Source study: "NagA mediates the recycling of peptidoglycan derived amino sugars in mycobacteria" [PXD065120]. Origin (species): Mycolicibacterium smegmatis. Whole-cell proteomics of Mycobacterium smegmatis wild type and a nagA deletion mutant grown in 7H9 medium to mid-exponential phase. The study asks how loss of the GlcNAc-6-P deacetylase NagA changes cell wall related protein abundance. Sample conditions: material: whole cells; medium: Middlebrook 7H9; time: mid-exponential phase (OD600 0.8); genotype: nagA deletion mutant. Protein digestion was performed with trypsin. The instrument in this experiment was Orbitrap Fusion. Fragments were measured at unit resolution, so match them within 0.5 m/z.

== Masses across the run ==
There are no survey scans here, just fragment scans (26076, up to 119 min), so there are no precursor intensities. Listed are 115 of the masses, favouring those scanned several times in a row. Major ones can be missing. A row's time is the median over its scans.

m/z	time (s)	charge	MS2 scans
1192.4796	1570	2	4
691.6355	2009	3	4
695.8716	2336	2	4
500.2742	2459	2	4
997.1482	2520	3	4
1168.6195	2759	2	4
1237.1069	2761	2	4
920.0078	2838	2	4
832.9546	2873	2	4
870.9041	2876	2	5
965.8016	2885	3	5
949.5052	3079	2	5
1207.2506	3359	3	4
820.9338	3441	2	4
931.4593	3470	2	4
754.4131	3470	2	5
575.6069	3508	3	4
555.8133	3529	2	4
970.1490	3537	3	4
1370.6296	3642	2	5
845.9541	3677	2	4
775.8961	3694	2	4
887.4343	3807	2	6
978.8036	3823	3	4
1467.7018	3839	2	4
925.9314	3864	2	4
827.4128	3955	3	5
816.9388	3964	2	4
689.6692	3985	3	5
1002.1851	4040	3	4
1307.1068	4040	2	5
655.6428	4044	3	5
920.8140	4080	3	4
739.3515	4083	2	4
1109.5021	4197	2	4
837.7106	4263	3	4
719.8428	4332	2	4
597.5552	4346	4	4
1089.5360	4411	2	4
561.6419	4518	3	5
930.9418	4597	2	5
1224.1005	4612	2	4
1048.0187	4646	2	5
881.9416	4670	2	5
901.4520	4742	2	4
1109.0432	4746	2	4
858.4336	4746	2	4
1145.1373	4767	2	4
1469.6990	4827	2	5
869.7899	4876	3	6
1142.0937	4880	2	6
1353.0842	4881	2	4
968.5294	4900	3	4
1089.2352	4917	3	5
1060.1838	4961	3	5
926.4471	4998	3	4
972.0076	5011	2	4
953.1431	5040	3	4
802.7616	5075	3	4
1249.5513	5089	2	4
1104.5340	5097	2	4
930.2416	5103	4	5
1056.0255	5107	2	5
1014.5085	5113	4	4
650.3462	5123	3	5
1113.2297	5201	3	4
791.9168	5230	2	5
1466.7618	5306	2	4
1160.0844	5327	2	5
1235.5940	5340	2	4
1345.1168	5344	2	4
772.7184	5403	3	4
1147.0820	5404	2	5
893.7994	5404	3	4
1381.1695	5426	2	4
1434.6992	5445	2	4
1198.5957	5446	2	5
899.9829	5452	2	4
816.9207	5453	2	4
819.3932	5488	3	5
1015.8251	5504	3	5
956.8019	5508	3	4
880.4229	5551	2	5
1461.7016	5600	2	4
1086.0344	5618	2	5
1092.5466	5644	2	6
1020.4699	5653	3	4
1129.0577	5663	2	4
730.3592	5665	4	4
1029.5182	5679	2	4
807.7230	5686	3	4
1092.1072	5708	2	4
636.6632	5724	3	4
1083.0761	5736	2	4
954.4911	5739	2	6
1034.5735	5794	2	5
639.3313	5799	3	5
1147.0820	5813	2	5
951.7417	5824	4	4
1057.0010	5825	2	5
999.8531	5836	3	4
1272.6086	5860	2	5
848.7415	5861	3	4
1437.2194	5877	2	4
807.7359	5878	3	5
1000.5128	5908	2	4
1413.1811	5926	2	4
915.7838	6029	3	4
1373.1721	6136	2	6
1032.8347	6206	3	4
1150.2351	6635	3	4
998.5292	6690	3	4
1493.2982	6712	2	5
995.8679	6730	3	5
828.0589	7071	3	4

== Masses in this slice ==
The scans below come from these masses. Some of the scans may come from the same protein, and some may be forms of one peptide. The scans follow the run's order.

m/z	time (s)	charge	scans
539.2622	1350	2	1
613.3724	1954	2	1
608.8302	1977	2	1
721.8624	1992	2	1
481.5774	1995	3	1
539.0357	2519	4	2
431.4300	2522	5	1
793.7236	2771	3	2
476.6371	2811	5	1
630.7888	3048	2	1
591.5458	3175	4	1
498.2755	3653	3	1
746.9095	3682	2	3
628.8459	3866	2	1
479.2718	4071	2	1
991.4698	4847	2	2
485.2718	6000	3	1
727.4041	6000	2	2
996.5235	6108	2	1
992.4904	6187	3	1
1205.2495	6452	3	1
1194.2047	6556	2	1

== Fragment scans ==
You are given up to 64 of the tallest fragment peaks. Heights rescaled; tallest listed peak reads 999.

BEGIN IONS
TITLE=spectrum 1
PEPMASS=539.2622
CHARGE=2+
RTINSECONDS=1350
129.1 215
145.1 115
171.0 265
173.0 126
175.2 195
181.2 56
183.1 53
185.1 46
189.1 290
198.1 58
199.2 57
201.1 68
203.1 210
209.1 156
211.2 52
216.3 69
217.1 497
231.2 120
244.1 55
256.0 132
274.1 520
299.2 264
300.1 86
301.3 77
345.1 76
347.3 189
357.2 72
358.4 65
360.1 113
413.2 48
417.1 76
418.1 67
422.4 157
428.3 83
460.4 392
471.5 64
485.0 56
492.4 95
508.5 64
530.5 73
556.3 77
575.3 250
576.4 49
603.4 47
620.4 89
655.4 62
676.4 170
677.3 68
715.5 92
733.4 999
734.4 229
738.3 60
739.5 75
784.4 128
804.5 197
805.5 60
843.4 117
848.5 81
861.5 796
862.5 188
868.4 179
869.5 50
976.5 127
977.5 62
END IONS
Peak identities: 175.2 is y1+ +R, 347.3 is y3+ +AT, 460.4 is y4+ +I, 575.3 is y5+ +D, 676.4 is y6+ +T, 733.4 is y7+ +G, 804.5 is y8+ +A, 861.5 is y9+ +G, 976.5 is y10+ +D, 217.1 is b2+ +TD, 274.1 is b3+ +G, 345.1 is b4+ +A, 715.5 is y7-H2O+, 843.4 is y9-H2O+, 422.4 is y9-H2O++, 256.0 is b3-H2O+, 784.4 is b9-H2O+, 189.1 is a2+, 576.4 is y5+ M+1, 677.3 is y6+ M+1, 734.4 is y7+ M+1, 805.5 is y8+ M+1, 862.5 is y9+ M+1, 977.5 is y10+ M+1
Putative IDs:
1. TDGAGTDIATR (99%)

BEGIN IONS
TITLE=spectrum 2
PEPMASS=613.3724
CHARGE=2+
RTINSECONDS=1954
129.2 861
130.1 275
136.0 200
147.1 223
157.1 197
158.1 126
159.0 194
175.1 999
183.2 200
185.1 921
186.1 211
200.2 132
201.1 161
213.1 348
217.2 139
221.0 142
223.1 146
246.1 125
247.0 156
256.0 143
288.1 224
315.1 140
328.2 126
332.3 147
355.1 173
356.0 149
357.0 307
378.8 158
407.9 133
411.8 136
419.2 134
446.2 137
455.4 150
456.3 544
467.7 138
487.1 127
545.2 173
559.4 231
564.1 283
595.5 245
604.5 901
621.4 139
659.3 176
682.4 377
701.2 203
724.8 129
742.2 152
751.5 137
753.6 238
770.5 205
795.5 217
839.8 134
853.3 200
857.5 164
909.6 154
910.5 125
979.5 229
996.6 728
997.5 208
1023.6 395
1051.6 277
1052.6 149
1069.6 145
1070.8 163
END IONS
Peak identities: 175.1 is y1+ +R, 246.1 is y2+ +A, 456.3 is y4+ +PL, 564.1 is y10++, 213.1 is b2+ +VL, 770.5 is b7+, 1051.6 is b10+ +PLA, 157.1 is y1-H2O+, 682.4 is y6-NH3+, 795.5 is y7-NH3+, 996.6 is y9-NH3+, 185.1 is a2+, 604.5 is precursor-H2O++, 997.5 is y9-NH3+ M+1, 1052.6 is b10+ M+1
Putative IDs:
1. VLSNLSRPLAR (85%)

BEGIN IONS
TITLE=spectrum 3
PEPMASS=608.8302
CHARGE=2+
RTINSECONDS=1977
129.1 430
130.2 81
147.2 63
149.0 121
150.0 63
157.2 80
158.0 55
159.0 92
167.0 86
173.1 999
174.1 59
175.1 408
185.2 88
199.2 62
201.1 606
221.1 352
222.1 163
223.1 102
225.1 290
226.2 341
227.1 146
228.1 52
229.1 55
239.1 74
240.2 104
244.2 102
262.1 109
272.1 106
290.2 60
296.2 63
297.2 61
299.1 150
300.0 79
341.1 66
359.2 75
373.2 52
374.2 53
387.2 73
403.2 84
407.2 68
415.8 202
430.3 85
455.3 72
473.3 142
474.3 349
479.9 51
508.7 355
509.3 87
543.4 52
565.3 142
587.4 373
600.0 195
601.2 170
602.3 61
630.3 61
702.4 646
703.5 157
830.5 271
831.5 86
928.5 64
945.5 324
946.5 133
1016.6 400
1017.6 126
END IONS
Peak identities: 175.1 is y1+ +R, 290.2 is y2+ +D, 403.2 is y3+ +L, 474.3 is y4+ +A, 587.4 is y5+ +I, 702.4 is y6+ +D, 830.5 is y7+ +K, 415.8 is y7++, 945.5 is y8+ +D, 473.3 is y8++, 1016.6 is y9+ +A, 508.7 is y9++, 565.3 is y10++ +L, 201.1 is b2+ +SL, 387.2 is b4+ +AD, 630.3 is b6+ +KD, 157.2 is y1-H2O+, 928.5 is y8-NH3+, 173.1 is a2+, 244.2 is a3+, 359.2 is a4+, 272.1 is b3+ or y2-H2O+, 600.0 is precursor-H2O++, 703.5 is y6+ M+1, 831.5 is y7+ M+1, 946.5 is y8+ M+1, 1017.6 is y9+ M+1
Putative IDs:
1. SLADKDIALDR (99%)

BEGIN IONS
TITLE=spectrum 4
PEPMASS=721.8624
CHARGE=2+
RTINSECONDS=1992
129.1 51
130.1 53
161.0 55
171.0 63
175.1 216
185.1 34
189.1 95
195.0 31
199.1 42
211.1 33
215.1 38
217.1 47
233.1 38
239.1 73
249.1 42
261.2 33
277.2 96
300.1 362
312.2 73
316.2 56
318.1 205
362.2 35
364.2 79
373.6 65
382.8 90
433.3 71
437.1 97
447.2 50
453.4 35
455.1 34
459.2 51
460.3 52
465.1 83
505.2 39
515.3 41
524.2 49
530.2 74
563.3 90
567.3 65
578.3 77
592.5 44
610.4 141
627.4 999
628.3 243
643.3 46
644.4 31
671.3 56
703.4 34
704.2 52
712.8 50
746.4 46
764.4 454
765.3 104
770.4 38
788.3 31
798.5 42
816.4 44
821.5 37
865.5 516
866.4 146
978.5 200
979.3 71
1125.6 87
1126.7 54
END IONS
Peak identities: 175.1 is y1+ +R, 312.2 is y2+ +H, 459.2 is y3+ +F, 530.2 is y4+ +A, 627.4 is y5+ +P, 764.4 is y6+ +H, 382.8 is y6++, 865.5 is y7+ +T, 433.3 is y7++, 978.5 is y8+ +L, 1125.6 is y9+ +F, 563.3 is y9++, 671.3 is y11++ +SE, 189.1 is b2+ +TS, 318.1 is b3+ +E, 465.1 is b4+ +F, 578.3 is b5+ +L, 816.4 is b7+ +TH, 610.4 is y5-NH3+, 171.0 is b2-H2O+, 300.1 is b3-H2O+, 447.2 is b4-H2O+, 798.5 is b7-H2O+, 437.1 is a4+, 712.8 is precursor-H2O++, 628.3 is y5+ M+1, 765.3 is y6+ M+1, 866.4 is y7+ M+1, 979.3 is y8+ M+1, 1126.7 is y9+ M+1
Putative IDs:
1. TSEFLTHPAFHR (99%)

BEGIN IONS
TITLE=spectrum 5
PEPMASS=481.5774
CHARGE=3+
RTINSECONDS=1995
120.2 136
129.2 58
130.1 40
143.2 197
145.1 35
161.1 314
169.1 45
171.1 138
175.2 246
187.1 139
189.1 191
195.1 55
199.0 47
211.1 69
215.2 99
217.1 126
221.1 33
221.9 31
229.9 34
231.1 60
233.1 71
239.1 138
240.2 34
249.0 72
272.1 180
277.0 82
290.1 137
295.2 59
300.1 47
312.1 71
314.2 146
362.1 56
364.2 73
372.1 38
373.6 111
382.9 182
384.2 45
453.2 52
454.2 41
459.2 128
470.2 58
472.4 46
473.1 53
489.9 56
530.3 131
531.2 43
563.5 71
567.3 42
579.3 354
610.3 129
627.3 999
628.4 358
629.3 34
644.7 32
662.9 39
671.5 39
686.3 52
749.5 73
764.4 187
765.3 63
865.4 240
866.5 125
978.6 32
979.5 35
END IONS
Same neutral mass as scan 4, in a different charge state and at about the same time. The peaks in common include that scan's y4+, y5+, y6+, y6++, y7+, y8+, y9++ and y11++.
Peak identities: 175.2 is y1+ +R, 312.1 is y2+ +H, 459.2 is y3+ +F, 530.3 is y4+ +A, 627.3 is y5+ +P, 314.2 is y5++, 764.4 is y6+ +H, 382.9 is y6++, 865.4 is y7+ +T, 978.6 is y8+ +L, 489.9 is y8++, 563.5 is y9++ +F, 671.5 is y11++ +SE, 189.1 is b2+ +TS, 295.2 is y2-NH3+, 610.3 is y5-NH3+, 171.1 is b2-H2O+, 300.1 is b3-H2O+, 161.1 is a2+, 290.1 is a3+, 120.2 is immonium F, 531.2 is y4+ M+1, 628.4 is y5+ M+1, 765.3 is y6+ M+1, 866.5 is y7+ M+1
Putative IDs:
1. TSEFLTHPAFHR (99%)

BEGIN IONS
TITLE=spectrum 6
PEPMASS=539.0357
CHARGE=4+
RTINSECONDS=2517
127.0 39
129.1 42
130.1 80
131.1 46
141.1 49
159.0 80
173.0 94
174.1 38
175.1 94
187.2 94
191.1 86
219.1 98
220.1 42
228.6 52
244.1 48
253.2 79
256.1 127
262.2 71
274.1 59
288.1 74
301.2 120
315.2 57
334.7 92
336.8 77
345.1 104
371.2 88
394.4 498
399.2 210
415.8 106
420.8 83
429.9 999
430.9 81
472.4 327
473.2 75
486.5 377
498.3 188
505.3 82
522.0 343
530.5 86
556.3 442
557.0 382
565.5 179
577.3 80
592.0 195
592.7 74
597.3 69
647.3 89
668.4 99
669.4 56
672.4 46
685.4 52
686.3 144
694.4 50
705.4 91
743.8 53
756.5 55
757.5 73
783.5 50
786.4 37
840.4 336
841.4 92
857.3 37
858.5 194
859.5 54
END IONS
Peak identities: 262.2 is y2+ +DK, 399.2 is y3+ +H, 498.3 is y4+ +V, 597.3 is y5+ +V, 668.4 is y6+ +A, 334.7 is y6++, 783.5 is y7+ +D, 840.4 is y8+ +G, 556.3 is y11++ +SAL, 256.1 is b2+ +RV, 301.2 is b5++ +HAH, 672.4 is b6+ +A, 394.4 is b7++ +D, 858.5 is b8+ +A, 429.9 is b8++, 486.5 is b9++ +I, 522.0 is b10++ +A, 565.5 is b11++ +S, 686.3 is b14++ +ALG, 130.1 is y1-NH3+, 244.1 is y2-H2O+, 420.8 is y8++ or b8-H2O++, 592.0 is y12++ or b12-H2O++, 669.4 is y6+ M+1, 859.5 is b8+ M+1
Putative IDs:
1. RVHAHADAIASALGDAVVHDK (99%)

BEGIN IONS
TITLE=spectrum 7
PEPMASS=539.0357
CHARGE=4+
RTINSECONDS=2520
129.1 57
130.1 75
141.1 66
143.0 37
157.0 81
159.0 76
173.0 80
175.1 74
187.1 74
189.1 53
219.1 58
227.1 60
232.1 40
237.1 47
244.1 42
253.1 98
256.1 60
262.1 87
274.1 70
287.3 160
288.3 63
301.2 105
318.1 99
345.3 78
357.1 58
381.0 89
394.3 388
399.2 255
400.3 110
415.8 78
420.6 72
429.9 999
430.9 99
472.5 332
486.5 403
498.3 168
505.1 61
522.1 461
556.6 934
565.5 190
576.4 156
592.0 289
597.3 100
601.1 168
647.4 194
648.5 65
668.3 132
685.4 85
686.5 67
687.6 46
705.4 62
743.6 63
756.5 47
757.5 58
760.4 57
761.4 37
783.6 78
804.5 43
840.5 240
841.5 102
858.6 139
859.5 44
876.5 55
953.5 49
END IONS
The same precursor as scan 6 and at about the same time. Recurring here: that scan's b11++, y2+, y3+, y4+, y5+, y6+, y8+ and y11++.
Peak identities: 262.1 is y2+ +DK, 399.2 is y3+ +H, 498.3 is y4+ +V, 597.3 is y5+ +V, 668.3 is y6+ +A, 840.5 is y8+ +GD, 556.6 is y11++ +SAL, 301.2 is b5++, 394.3 is b7++ +AD, 429.9 is b8++ +A, 486.5 is b9++ +I, 522.1 is b10++ +A, 565.5 is b11++ +S, 601.1 is b12++ +A, 743.6 is b15++ +LGD, 130.1 is y1-NH3+, 244.1 is y2-H2O+, 592.0 is y12++ or b12-H2O++, 841.5 is y8+ M+1
Putative IDs:
1. RVHAHADAIASALGDAVVHDK (99%)

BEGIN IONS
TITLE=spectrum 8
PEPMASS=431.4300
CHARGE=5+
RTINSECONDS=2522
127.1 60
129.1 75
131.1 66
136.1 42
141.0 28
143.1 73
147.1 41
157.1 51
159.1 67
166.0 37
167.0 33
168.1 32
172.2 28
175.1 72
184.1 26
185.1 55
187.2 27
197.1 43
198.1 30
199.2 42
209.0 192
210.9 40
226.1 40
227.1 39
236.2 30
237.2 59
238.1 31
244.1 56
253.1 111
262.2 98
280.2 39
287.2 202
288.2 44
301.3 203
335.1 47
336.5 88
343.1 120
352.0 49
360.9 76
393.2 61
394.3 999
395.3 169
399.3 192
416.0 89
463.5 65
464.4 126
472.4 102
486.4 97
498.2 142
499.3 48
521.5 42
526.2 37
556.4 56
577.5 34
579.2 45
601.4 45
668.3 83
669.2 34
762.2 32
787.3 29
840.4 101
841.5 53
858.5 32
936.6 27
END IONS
The same neutral mass as scan 6, at another charge and at about the same time. The peaks in common include scan 6's b7++, b8+, b9++, y2+, y3+, y4+, y6+ and y8+.
Peak identities: 147.1 is y1+ +K, 262.2 is y2+ +D, 399.3 is y3+ +H, 498.2 is y4+ +V, 668.3 is y6+ +AV, 840.4 is y8+ +GD, 393.2 is b3+ +RVH, 464.4 is b4+ +A, 601.4 is b5+ +H, 301.3 is b5++, 787.3 is b7+ +AD, 394.3 is b7++, 858.5 is b8+ +A, 486.4 is b9++ +I, 499.3 is y4+ M+1, 669.2 is y6+ M+1
Putative IDs:
1. RVHAHADAIASALGDAVVHDK (99%)

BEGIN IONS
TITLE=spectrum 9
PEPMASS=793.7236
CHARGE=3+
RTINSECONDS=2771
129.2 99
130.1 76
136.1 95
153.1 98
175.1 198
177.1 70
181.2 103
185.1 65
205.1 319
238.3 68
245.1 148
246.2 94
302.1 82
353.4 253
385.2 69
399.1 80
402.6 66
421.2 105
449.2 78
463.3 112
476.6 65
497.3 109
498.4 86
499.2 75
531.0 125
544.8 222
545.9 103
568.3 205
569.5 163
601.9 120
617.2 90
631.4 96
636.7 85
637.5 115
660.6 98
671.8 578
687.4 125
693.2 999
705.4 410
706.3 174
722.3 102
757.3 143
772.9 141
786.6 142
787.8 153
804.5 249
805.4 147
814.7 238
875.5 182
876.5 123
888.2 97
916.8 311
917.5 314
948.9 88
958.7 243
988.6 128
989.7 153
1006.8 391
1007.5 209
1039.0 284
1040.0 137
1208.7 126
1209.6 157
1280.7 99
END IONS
Peak identities: 175.1 is y1+ +R, 246.2 is y2+ +A, 497.3 is y4+ +NH, 568.3 is y5+ +A, 705.4 is y6+ +H, 353.4 is y6++, 804.5 is y7+ +V, 402.6 is y7++, 875.5 is y8+ +A, 988.6 is y9+ +L, 1208.7 is y11+ +GY, 757.3 is y14++ +PHA, 814.7 is y16++ +GG, 888.2 is y17++ +F, 916.8 is y18++ +G, 205.1 is b2+ +FG, 177.1 is a2+, 687.4 is b14-H2O++ or y6-H2O+, 787.8 is precursor-H2O+++, 136.1 is immonium Y, 706.3 is y6+ M+1, 805.4 is y7+ M+1, 876.5 is y8+ M+1
Putative IDs:
1. FGVPM(ox)GFGGPHAGYLAVHANHAR (99%)

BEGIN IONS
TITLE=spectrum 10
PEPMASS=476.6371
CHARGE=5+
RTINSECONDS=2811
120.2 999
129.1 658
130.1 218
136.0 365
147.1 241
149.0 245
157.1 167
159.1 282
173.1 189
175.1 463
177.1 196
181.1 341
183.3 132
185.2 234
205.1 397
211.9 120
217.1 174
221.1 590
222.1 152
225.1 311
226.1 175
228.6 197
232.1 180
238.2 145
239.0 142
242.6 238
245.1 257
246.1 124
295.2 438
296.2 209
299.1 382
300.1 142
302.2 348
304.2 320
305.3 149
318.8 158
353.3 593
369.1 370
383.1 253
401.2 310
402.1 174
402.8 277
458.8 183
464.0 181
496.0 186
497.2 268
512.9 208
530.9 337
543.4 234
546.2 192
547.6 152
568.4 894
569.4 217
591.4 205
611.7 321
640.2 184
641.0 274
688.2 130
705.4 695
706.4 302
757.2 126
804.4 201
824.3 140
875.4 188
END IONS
The same neutral mass as scan 9, in a different charge state. Recurring here: scan 9's y1+, y4+, y5+, y6+, y6++, y7+, y7++ and y8+.
Peak identities: 175.1 is y1+ +R, 383.1 is y3+ +HA, 497.2 is y4+ +N, 568.4 is y5+ +A, 705.4 is y6+ +H, 353.3 is y6++, 804.4 is y7+ +V, 402.8 is y7++, 875.4 is y8+ +A, 205.1 is b2+ +FG, 304.2 is b3+ +V, 401.2 is b4+ +P, 177.1 is a2+, 120.2 is immonium F, 136.0 is immonium Y, 569.4 is y5+ M+1, 706.4 is y6+ M+1
Putative IDs:
1. FGVPM(ox)GFGGPHAGYLAVHANHAR (99%)

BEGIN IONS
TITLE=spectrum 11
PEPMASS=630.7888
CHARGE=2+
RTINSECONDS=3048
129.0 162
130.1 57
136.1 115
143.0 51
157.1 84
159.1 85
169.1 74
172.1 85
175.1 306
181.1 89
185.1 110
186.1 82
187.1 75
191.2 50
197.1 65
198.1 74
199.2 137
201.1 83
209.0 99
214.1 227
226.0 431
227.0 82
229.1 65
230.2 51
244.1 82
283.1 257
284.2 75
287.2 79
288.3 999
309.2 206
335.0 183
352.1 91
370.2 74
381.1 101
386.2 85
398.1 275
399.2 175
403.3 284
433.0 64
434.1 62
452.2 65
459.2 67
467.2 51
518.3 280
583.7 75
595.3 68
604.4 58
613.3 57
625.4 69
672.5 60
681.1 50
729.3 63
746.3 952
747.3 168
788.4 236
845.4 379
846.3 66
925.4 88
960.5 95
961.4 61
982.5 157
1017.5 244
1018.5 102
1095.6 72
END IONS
Peak identities: 175.1 is y1+ +R, 288.3 is y2+ +L, 403.3 is y3+ +D, 518.3 is y4+ +D, 746.3 is y6+ +DL, 845.4 is y7+ +V, 960.5 is y8+ +D, 1017.5 is y9+ +G, 244.1 is b2+ +EN, 157.1 is y1-H2O+, 386.2 is y3-NH3+, 729.3 is y6-NH3+, 226.0 is b2-H2O+, 283.1 is b3-H2O+, 398.1 is b4-H2O+, 747.3 is y6+ M+1, 846.3 is y7+ M+1, 961.4 is y8+ M+1, 1018.5 is y9+ M+1
Putative IDs:
1. ENGDVDLDDLR (99%)

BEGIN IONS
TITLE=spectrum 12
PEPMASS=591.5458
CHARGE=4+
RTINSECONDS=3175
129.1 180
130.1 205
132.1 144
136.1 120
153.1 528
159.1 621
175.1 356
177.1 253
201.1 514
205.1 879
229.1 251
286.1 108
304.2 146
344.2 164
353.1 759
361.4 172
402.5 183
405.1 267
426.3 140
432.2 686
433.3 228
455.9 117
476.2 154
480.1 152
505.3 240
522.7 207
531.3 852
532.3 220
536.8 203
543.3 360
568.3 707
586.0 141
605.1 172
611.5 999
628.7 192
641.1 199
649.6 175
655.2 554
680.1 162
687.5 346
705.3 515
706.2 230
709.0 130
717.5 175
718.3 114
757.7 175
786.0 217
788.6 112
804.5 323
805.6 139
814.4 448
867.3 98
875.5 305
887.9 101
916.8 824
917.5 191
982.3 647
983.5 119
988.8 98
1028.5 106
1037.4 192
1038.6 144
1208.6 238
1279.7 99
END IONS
Compared with scan 9, this peptide measures about 15.99 Da lighter. Shared peaks include that scan's y6+, y7+, y8+, y11+, y14++, y16++, y17++ and y18++.
Peak identities: 175.1 is y1+ +R, 568.3 is y5+, 705.3 is y6+ +H, 804.5 is y7+ +V, 875.5 is y8+ +A, 1208.6 is y11+ +GYL, 605.1 is y11++, 1279.7 is y12+ +A, 709.0 is y13++ +H, 757.7 is y14++ +P, 505.3 is y14+++, 786.0 is y15++ +G, 814.4 is y16++ +G, 887.9 is y17++ +F, 916.8 is y18++ +G, 611.5 is y18+++, 982.3 is y19++ +M, 655.2 is y19+++, 205.1 is b2+ +FG, 304.2 is b3+ +V, 177.1 is a2+, 687.5 is y20+++ or y6-H2O+, 136.1 is immonium Y, 706.2 is y6+ M+1, 805.6 is y7+ M+1
Putative IDs:
1. FGVPMGFGGPHAGYLAVHANHAR (99%)

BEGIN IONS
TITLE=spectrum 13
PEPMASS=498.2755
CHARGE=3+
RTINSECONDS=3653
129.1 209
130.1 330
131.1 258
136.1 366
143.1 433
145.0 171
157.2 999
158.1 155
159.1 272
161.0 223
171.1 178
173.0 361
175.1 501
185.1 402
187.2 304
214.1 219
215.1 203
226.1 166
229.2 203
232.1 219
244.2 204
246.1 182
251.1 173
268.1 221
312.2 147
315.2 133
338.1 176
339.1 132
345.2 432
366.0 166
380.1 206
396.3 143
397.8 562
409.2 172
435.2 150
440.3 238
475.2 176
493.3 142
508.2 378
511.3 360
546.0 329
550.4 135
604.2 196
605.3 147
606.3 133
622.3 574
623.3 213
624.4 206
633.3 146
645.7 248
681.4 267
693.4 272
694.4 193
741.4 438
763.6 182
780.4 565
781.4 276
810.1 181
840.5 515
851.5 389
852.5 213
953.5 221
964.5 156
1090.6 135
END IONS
Peak identities: 175.1 is y1+ +R, 246.1 is y2+ +A, 345.2 is y3+ +V, 173.0 is y3++, 508.2 is y4+ +Y, 622.3 is y5+ +N, 693.4 is y6+ +A, 780.4 is y7+ +S, 851.5 is y8+ +A, 964.5 is y9+ +I, 143.1 is b2+ +AA, 244.2 is b3+ +T, 493.3 is b11++, 157.2 is y1-H2O+, 229.2 is y2-NH3+, 226.1 is b3-H2O+, 511.3 is b6-H2O+, 136.1 is immonium Y, 623.3 is y5+ M+1, 781.4 is y7+ M+1, 852.5 is y8+ M+1
Putative IDs:
1. AATLTAIASANYVAR (99%)

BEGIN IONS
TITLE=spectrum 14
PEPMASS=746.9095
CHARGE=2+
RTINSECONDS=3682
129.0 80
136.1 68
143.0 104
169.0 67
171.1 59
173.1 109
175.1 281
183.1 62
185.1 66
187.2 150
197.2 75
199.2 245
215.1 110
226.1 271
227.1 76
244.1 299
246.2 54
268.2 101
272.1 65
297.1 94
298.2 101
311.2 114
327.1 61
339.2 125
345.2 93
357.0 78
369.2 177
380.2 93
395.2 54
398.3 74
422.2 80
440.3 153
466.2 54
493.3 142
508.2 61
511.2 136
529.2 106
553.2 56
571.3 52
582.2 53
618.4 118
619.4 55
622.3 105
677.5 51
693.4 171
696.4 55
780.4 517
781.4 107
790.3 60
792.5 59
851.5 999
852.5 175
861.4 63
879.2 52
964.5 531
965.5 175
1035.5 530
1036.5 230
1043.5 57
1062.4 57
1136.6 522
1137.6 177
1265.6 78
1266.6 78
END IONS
Same neutral mass as scan 13, at another charge and at about the same time. Recurring here: scan 13's y2+, y3+, y4+, y5+, y6+, y7+, y8+ and y9+.
Peak identities: 175.1 is y1+ +R, 246.2 is y2+ +A, 345.2 is y3+ +V, 508.2 is y4+ +Y, 622.3 is y5+ +N, 693.4 is y6+ +A, 780.4 is y7+ +S, 851.5 is y8+ +A, 964.5 is y9+ +I, 1035.5 is y10+ +A, 1136.6 is y11+ +T, 143.0 is b2+ +AA, 244.1 is b3+ +T, 529.2 is b6+ +LTA, 327.1 is y3-H2O+, 226.1 is b3-H2O+, 339.2 is b4-H2O+, 440.3 is b5-H2O+, 511.2 is b6-H2O+, 696.4 is b8-NH3+, 136.1 is immonium Y, 781.4 is y7+ M+1, 852.5 is y8+ M+1, 965.5 is y9+ M+1, 1036.5 is y10+ M+1, 1137.6 is y11+ M+1
Putative IDs:
1. AATLTAIASANYVAR (99%)

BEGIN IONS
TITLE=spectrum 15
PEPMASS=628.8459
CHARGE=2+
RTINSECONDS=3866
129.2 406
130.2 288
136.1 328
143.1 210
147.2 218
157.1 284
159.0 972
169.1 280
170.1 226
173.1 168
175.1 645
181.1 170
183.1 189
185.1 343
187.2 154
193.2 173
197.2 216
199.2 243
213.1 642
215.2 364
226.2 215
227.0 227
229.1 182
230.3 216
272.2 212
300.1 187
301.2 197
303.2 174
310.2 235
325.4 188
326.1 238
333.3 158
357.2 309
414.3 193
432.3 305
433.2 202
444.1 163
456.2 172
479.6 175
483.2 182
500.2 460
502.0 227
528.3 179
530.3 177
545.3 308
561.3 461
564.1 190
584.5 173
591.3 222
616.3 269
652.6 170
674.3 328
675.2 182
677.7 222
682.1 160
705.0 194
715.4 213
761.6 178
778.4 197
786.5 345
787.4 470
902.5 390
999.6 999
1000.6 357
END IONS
Peak identities: 175.1 is y1+ +R, 432.3 is y4+ +VGT, 561.3 is y5+ +E, 674.3 is y6+ +I, 787.4 is y7+ +I, 902.5 is y8+ +D, 999.6 is y9+ +P, 500.2 is y9++, 159.0 is b2+ +SA, 157.1 is y1-H2O+, 675.2 is y6+ M+1, 1000.6 is y9+ M+1
Putative IDs:
1. SAVPDIIEVGTR (99%)

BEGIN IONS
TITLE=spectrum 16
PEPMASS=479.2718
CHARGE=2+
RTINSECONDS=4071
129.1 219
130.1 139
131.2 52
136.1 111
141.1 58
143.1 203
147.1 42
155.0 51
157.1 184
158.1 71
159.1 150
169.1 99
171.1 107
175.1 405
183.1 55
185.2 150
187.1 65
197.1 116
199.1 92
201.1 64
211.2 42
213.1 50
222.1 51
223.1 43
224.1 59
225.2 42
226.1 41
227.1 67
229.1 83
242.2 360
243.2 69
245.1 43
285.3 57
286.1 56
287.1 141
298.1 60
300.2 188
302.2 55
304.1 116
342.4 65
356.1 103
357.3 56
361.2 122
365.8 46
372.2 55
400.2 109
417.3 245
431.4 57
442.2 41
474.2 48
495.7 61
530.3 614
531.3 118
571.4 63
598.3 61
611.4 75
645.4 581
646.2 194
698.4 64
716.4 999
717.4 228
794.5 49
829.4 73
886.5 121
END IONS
Peak identities: 175.1 is y1+ +R, 304.1 is y2+ +E, 417.3 is y3+ +I, 530.3 is y4+ +L, 645.4 is y5+ +D, 716.4 is y6+ +A, 829.4 is y7+ +L, 886.5 is y8+ +G, 129.1 is b2+ +AG, 242.2 is b3+ +L, 157.1 is y1-H2O+, 287.1 is y2-NH3+, 698.4 is y6-H2O+, 224.1 is b3-H2O+, 400.2 is y3-NH3+ or a5+, 531.3 is y4+ M+1, 646.2 is y5+ M+1, 717.4 is y6+ M+1
Putative IDs:
1. AGLADLIER (99%)

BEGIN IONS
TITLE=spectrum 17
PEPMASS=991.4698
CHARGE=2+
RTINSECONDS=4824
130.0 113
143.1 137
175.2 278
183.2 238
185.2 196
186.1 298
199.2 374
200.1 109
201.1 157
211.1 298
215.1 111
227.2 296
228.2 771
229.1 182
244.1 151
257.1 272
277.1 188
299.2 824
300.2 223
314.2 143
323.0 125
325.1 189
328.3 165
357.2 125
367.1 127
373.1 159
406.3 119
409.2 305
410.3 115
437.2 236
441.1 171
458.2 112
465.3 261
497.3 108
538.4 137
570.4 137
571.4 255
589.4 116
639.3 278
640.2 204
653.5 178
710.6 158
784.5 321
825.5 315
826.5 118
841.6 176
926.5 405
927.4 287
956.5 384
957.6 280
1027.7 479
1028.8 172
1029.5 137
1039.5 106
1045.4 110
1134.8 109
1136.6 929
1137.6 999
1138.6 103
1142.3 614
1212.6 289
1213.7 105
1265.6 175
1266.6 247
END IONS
Peak identities: 175.2 is y1+ +R, 409.2 is y3+ +FS, 538.4 is y4+ +E, 639.3 is y5+ +T, 825.5 is y6+ +W, 926.5 is y7+ +T, 1136.6 is y9+ +PI, 1265.6 is y10+ +E, 228.2 is b2+ +LN, 299.2 is b3+ +A, 441.1 is b5+ +AA, 570.4 is b6+ +E, 211.1 is b2-NH3+, 1039.5 is y8+ or b10-NH3+, 410.3 is y3+ M+1, 826.5 is y6+ M+1, 927.4 is y7+ M+1
Putative IDs:
1. LNAAAEM(ox)EPITWTEFSR (99%)

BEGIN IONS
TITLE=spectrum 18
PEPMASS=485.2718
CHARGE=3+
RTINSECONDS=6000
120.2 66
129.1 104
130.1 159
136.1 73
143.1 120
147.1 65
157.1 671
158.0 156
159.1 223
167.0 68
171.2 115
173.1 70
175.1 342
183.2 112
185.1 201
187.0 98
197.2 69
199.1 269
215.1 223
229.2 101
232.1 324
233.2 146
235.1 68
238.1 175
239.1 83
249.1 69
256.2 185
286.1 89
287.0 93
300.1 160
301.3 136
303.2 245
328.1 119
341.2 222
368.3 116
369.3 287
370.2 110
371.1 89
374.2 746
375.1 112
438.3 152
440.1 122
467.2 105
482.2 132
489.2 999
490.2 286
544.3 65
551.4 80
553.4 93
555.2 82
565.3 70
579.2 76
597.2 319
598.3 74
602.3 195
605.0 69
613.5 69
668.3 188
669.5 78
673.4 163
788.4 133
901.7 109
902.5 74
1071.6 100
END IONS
Peak identities: 175.1 is y1+ +R, 232.1 is y2+ +G, 303.2 is y3+ +A, 374.2 is y4+ +A, 489.2 is y5+ +D, 602.3 is y6+ +L, 673.4 is y7+ +A, 788.4 is y8+ +D, 1071.6 is y11+ +GIL, 185.1 is b2+ +AL, 440.1 is b5+ +PTG, 553.4 is b6+ +I, 215.1 is y2-NH3+, 286.1 is y3-NH3+, 157.1 is a2+ or y1-H2O+, 375.1 is y4+ M+1, 490.2 is y5+ M+1
Putative IDs:
1. ALPTGILDALDAAGR (99%)

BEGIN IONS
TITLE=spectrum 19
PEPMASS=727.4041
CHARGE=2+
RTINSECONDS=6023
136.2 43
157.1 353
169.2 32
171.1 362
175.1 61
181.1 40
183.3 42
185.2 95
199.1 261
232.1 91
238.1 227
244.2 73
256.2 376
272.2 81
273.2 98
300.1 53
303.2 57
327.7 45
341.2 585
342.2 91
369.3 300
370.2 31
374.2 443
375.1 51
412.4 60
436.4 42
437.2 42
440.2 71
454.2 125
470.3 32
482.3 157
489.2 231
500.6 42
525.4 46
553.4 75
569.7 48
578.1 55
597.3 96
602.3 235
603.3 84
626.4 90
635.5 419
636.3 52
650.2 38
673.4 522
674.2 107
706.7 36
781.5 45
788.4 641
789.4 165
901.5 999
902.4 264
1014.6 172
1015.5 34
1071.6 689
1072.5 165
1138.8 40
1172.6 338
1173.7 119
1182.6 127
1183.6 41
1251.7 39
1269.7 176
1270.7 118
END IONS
The same neutral mass as scan 18, at another charge and at about the same time. The peaks in common include scan 18's y2+, y3+, y4+, y5+, y6+, y7+, y8+ and y11+.
Peak identities: 175.1 is y1+ +R, 232.1 is y2+ +G, 303.2 is y3+ +A, 374.2 is y4+ +A, 489.2 is y5+ +D, 602.3 is y6+ +L, 673.4 is y7+ +A, 788.4 is y8+ +D, 901.5 is y9+ +L, 1014.6 is y10+ +I, 1071.6 is y11+ +G, 1172.6 is y12+ +T, 1269.7 is y13+ +P, 635.5 is y13++, 185.2 is b2+ +AL, 440.2 is b5+ +PTG, 553.4 is b6+ +I, 781.5 is b8+ +LD, 626.4 is y13-H2O++, 157.1 is a2+, 412.4 is a5+, 525.4 is a6+, 375.1 is y4+ M+1, 603.3 is y6+ M+1, 674.2 is y7+ M+1, 789.4 is y8+ M+1, 902.4 is y9+ M+1, 1015.5 is y10+ M+1, 1072.5 is y11+ M+1, 1173.7 is y12+ M+1, 1270.7 is y13+ M+1
Putative IDs:
1. ALPTGILDALDAAGR (99%)

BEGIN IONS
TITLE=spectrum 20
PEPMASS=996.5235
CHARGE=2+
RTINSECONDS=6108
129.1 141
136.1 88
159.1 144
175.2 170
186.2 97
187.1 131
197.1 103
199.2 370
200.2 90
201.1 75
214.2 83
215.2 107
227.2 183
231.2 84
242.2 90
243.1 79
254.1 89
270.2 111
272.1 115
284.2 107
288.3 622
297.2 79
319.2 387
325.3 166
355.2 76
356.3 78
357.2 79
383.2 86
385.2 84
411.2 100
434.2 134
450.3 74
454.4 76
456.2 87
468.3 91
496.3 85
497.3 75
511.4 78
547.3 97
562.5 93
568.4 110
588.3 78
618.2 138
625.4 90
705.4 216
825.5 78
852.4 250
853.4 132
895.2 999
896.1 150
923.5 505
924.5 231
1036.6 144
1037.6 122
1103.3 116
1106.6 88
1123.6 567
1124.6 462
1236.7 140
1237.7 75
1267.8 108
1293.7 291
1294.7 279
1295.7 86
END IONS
Peak identities: 175.2 is y1+ +R, 319.2 is y3+ +SG, 434.2 is y4+ +D, 547.3 is y5+ +L, 618.2 is y6+ +A, 705.4 is y7+ +S, 923.5 is y9+ +AF, 1036.6 is y10+ +I, 1123.6 is y11+ +S, 562.5 is y11++, 1236.7 is y12+ +L, 1293.7 is y13+ +G, 227.2 is b2+ +LI, 284.2 is b3+ +G, 385.2 is b4+ +T, 214.2 is y2-H2O+, 215.2 is y2-NH3+, 1106.6 is y11-NH3+, 496.3 is b5-H2O+, 199.2 is a2+, 357.2 is a4+, 852.4 is y8+ or b9-NH3+, 924.5 is y9+ M+1, 1124.6 is y11+ M+1, 1237.7 is y12+ M+1, 1294.7 is y13+ M+1
Putative IDs:
1. LIGTEGQGLSIAFSALDSGR (99%)

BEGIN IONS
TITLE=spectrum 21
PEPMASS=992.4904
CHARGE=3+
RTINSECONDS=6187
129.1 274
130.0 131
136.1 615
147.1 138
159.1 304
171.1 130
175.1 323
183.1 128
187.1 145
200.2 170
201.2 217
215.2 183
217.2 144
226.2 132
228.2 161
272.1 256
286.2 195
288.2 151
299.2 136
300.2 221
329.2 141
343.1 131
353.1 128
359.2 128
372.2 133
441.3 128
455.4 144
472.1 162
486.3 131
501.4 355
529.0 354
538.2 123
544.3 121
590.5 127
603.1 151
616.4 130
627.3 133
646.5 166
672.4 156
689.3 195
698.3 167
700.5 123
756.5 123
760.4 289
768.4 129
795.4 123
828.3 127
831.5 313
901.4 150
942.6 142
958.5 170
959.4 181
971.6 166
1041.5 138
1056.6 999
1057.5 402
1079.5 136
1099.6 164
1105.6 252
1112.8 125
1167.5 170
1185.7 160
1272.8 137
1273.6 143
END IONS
Peak identities: 175.1 is y1+ +R, 288.2 is y2+ +L, 359.2 is y3+ +A, 501.4 is y5+ +AA, 616.4 is y6+ +D, 760.4 is y8+ +GS, 831.5 is y9+ +A, 959.4 is y10+ +Q, 1056.6 is y11+ +P, 529.0 is y11++, 1185.7 is y12+ +E, 1272.8 is y13+ +S, 300.2 is b2+ +WL, 698.3 is b6+, 971.6 is b9+ +SGE, 1099.6 is b10+ +Q, 1273.6 is b25++, 942.6 is y10-NH3+, 1167.5 is y12-H2O+, 272.1 is a2+, 136.1 is immonium Y, 159.1 is immonium W, 1057.5 is y11+ M+1
Putative IDs:
1. WLPGMLSGEQIGAYSLSEPQAGSDAAALR (99%)

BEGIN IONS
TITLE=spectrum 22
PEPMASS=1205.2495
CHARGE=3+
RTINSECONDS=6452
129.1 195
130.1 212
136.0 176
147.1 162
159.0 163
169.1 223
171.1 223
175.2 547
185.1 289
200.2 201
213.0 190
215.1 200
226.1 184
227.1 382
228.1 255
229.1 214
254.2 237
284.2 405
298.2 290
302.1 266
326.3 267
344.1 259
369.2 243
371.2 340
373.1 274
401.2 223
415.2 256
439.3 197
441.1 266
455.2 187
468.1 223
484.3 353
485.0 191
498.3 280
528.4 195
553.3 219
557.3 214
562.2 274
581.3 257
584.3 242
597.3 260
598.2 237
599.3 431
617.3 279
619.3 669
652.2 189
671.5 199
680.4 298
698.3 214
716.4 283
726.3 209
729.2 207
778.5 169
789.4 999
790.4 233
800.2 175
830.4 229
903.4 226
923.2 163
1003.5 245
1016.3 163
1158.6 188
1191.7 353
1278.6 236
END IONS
Peak identities: 175.2 is y1+ +R, 1016.3 is y18++, 302.1 is b3+ +DAD, 373.1 is b4+ +A, 680.4 is b7+ +HVA, 557.3 is y5-H2O+, 169.1 is b2-H2O+, 284.2 is b3-H2O+, 159.0 is a2+, 136.0 is immonium Y
Putative IDs:
1. DADAHVAAMSLAGPYLIVDPGQRDNTNFVPESSR (50%)

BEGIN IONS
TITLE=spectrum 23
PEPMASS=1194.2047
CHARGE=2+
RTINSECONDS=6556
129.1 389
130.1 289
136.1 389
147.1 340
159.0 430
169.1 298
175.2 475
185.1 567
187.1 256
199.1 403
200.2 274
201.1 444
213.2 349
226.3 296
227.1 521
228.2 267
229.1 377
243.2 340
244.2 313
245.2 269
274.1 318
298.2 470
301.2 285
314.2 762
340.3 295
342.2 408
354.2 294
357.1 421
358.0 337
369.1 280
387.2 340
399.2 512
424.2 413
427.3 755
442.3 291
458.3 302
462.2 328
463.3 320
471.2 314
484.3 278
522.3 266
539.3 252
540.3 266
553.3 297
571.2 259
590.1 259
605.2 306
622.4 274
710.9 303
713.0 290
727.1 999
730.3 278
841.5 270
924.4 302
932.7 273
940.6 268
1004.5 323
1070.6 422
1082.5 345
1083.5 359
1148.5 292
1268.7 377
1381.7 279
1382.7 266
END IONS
Peak identities: 175.2 is y1+ +R, 274.1 is y2+ +V, 387.2 is y3+ +L, 841.5 is y7+, 940.6 is y8+ +V, 1268.7 is y11+ +NDV, 1381.7 is y12+ +L, 227.1 is b2+ +LL, 298.2 is b3+ +A, 427.3 is b4+ +E, 540.3 is b5+ +I, 522.3 is b5-H2O+, 199.1 is a2+, 399.2 is a4+, 1382.7 is y12+ M+1
Putative IDs:
1. LLAEIPGAQILNDVVLNQVLVR (99%)

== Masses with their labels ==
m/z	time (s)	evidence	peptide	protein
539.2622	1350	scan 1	TDGAGTDIATR	gcvP
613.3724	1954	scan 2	VLSNLSRPLAR	fadE6
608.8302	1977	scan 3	SLADKDIALDR	gcvP
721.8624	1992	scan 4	TSEFLTHPAFHR	gcvP
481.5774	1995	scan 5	TSEFLTHPAFHR	gcvP
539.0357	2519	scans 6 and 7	RVHAHADAIASALGDAVVHDK	gcvP
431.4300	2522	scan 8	RVHAHADAIASALGDAVVHDK	gcvP
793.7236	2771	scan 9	FGVPM(ox)GFGGPHAGYLAVHANHAR	gcvP
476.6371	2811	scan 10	FGVPM(ox)GFGGPHAGYLAVHANHAR	gcvP
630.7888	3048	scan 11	ENGDVDLDDLR	gcvP
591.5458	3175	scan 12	FGVPMGFGGPHAGYLAVHANHAR	gcvP
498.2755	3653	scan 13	AATLTAIASANYVAR	gcvP
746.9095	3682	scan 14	AATLTAIASANYVAR	gcvP
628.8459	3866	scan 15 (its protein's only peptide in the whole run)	SAVPDIIEVGTR	Polyketide cyclase / dehydrase and lipid transport (A0QXT4) (rests on one peptide)
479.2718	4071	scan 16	AGLADLIER	Pyridoxal-dependent decarboxylase (I7GBI6)
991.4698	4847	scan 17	LNAAAEM(ox)EPITWTEFSR	gcvP
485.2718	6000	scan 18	ALPTGILDALDAAGR	gcvP
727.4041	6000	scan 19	ALPTGILDALDAAGR	gcvP
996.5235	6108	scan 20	LIGTEGQGLSIAFSALDSGR	Acyl-CoA dehydrogenase (A0QNN6)
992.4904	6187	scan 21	WLPGMLSGEQIGAYSLSEPQAGSDAAALR	Acyl-CoA dehydrogenase (A0QNN6)
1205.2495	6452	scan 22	DADAHVAAMSLAGPYLIVDPGQRDNTNFVPESSR (only a guess)	Pyridoxal-dependent decarboxylase (I7GBI6), if the peptide is right
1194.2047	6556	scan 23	LLAEIPGAQILNDVVLNQVLVR	Pyridoxal-dependent decarboxylase (I7GBI6)

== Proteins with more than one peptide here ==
- Scans 1, 3, 4, 5, 6, 7, 8, 9, 10, 11, 12, 13, 14, 17, 18 and 19: 9 peptides of Glycine dehydrogenase (decarboxylating) (gcvP, A0QYF7). These scans cover residues 43-57, 278-300, 368-388, 448-470, 483-493, 505-521, 615-625 and 766-780 of its 946 residues.
- Scans 16 and 23: 2 peptides of Pyridoxal-dependent decarboxylase (MSMEI_3426, I7GBI6). These scans cover residues 356-364 and 375-396 of its 465 residues. Scan 22 may belong here too.
- Scans 20 and 21: 2 peptides of Acyl-CoA dehydrogenase (MSMEG_0108, A0QNN6). These scans cover residues 112-140 and 224-243 of its 379 residues.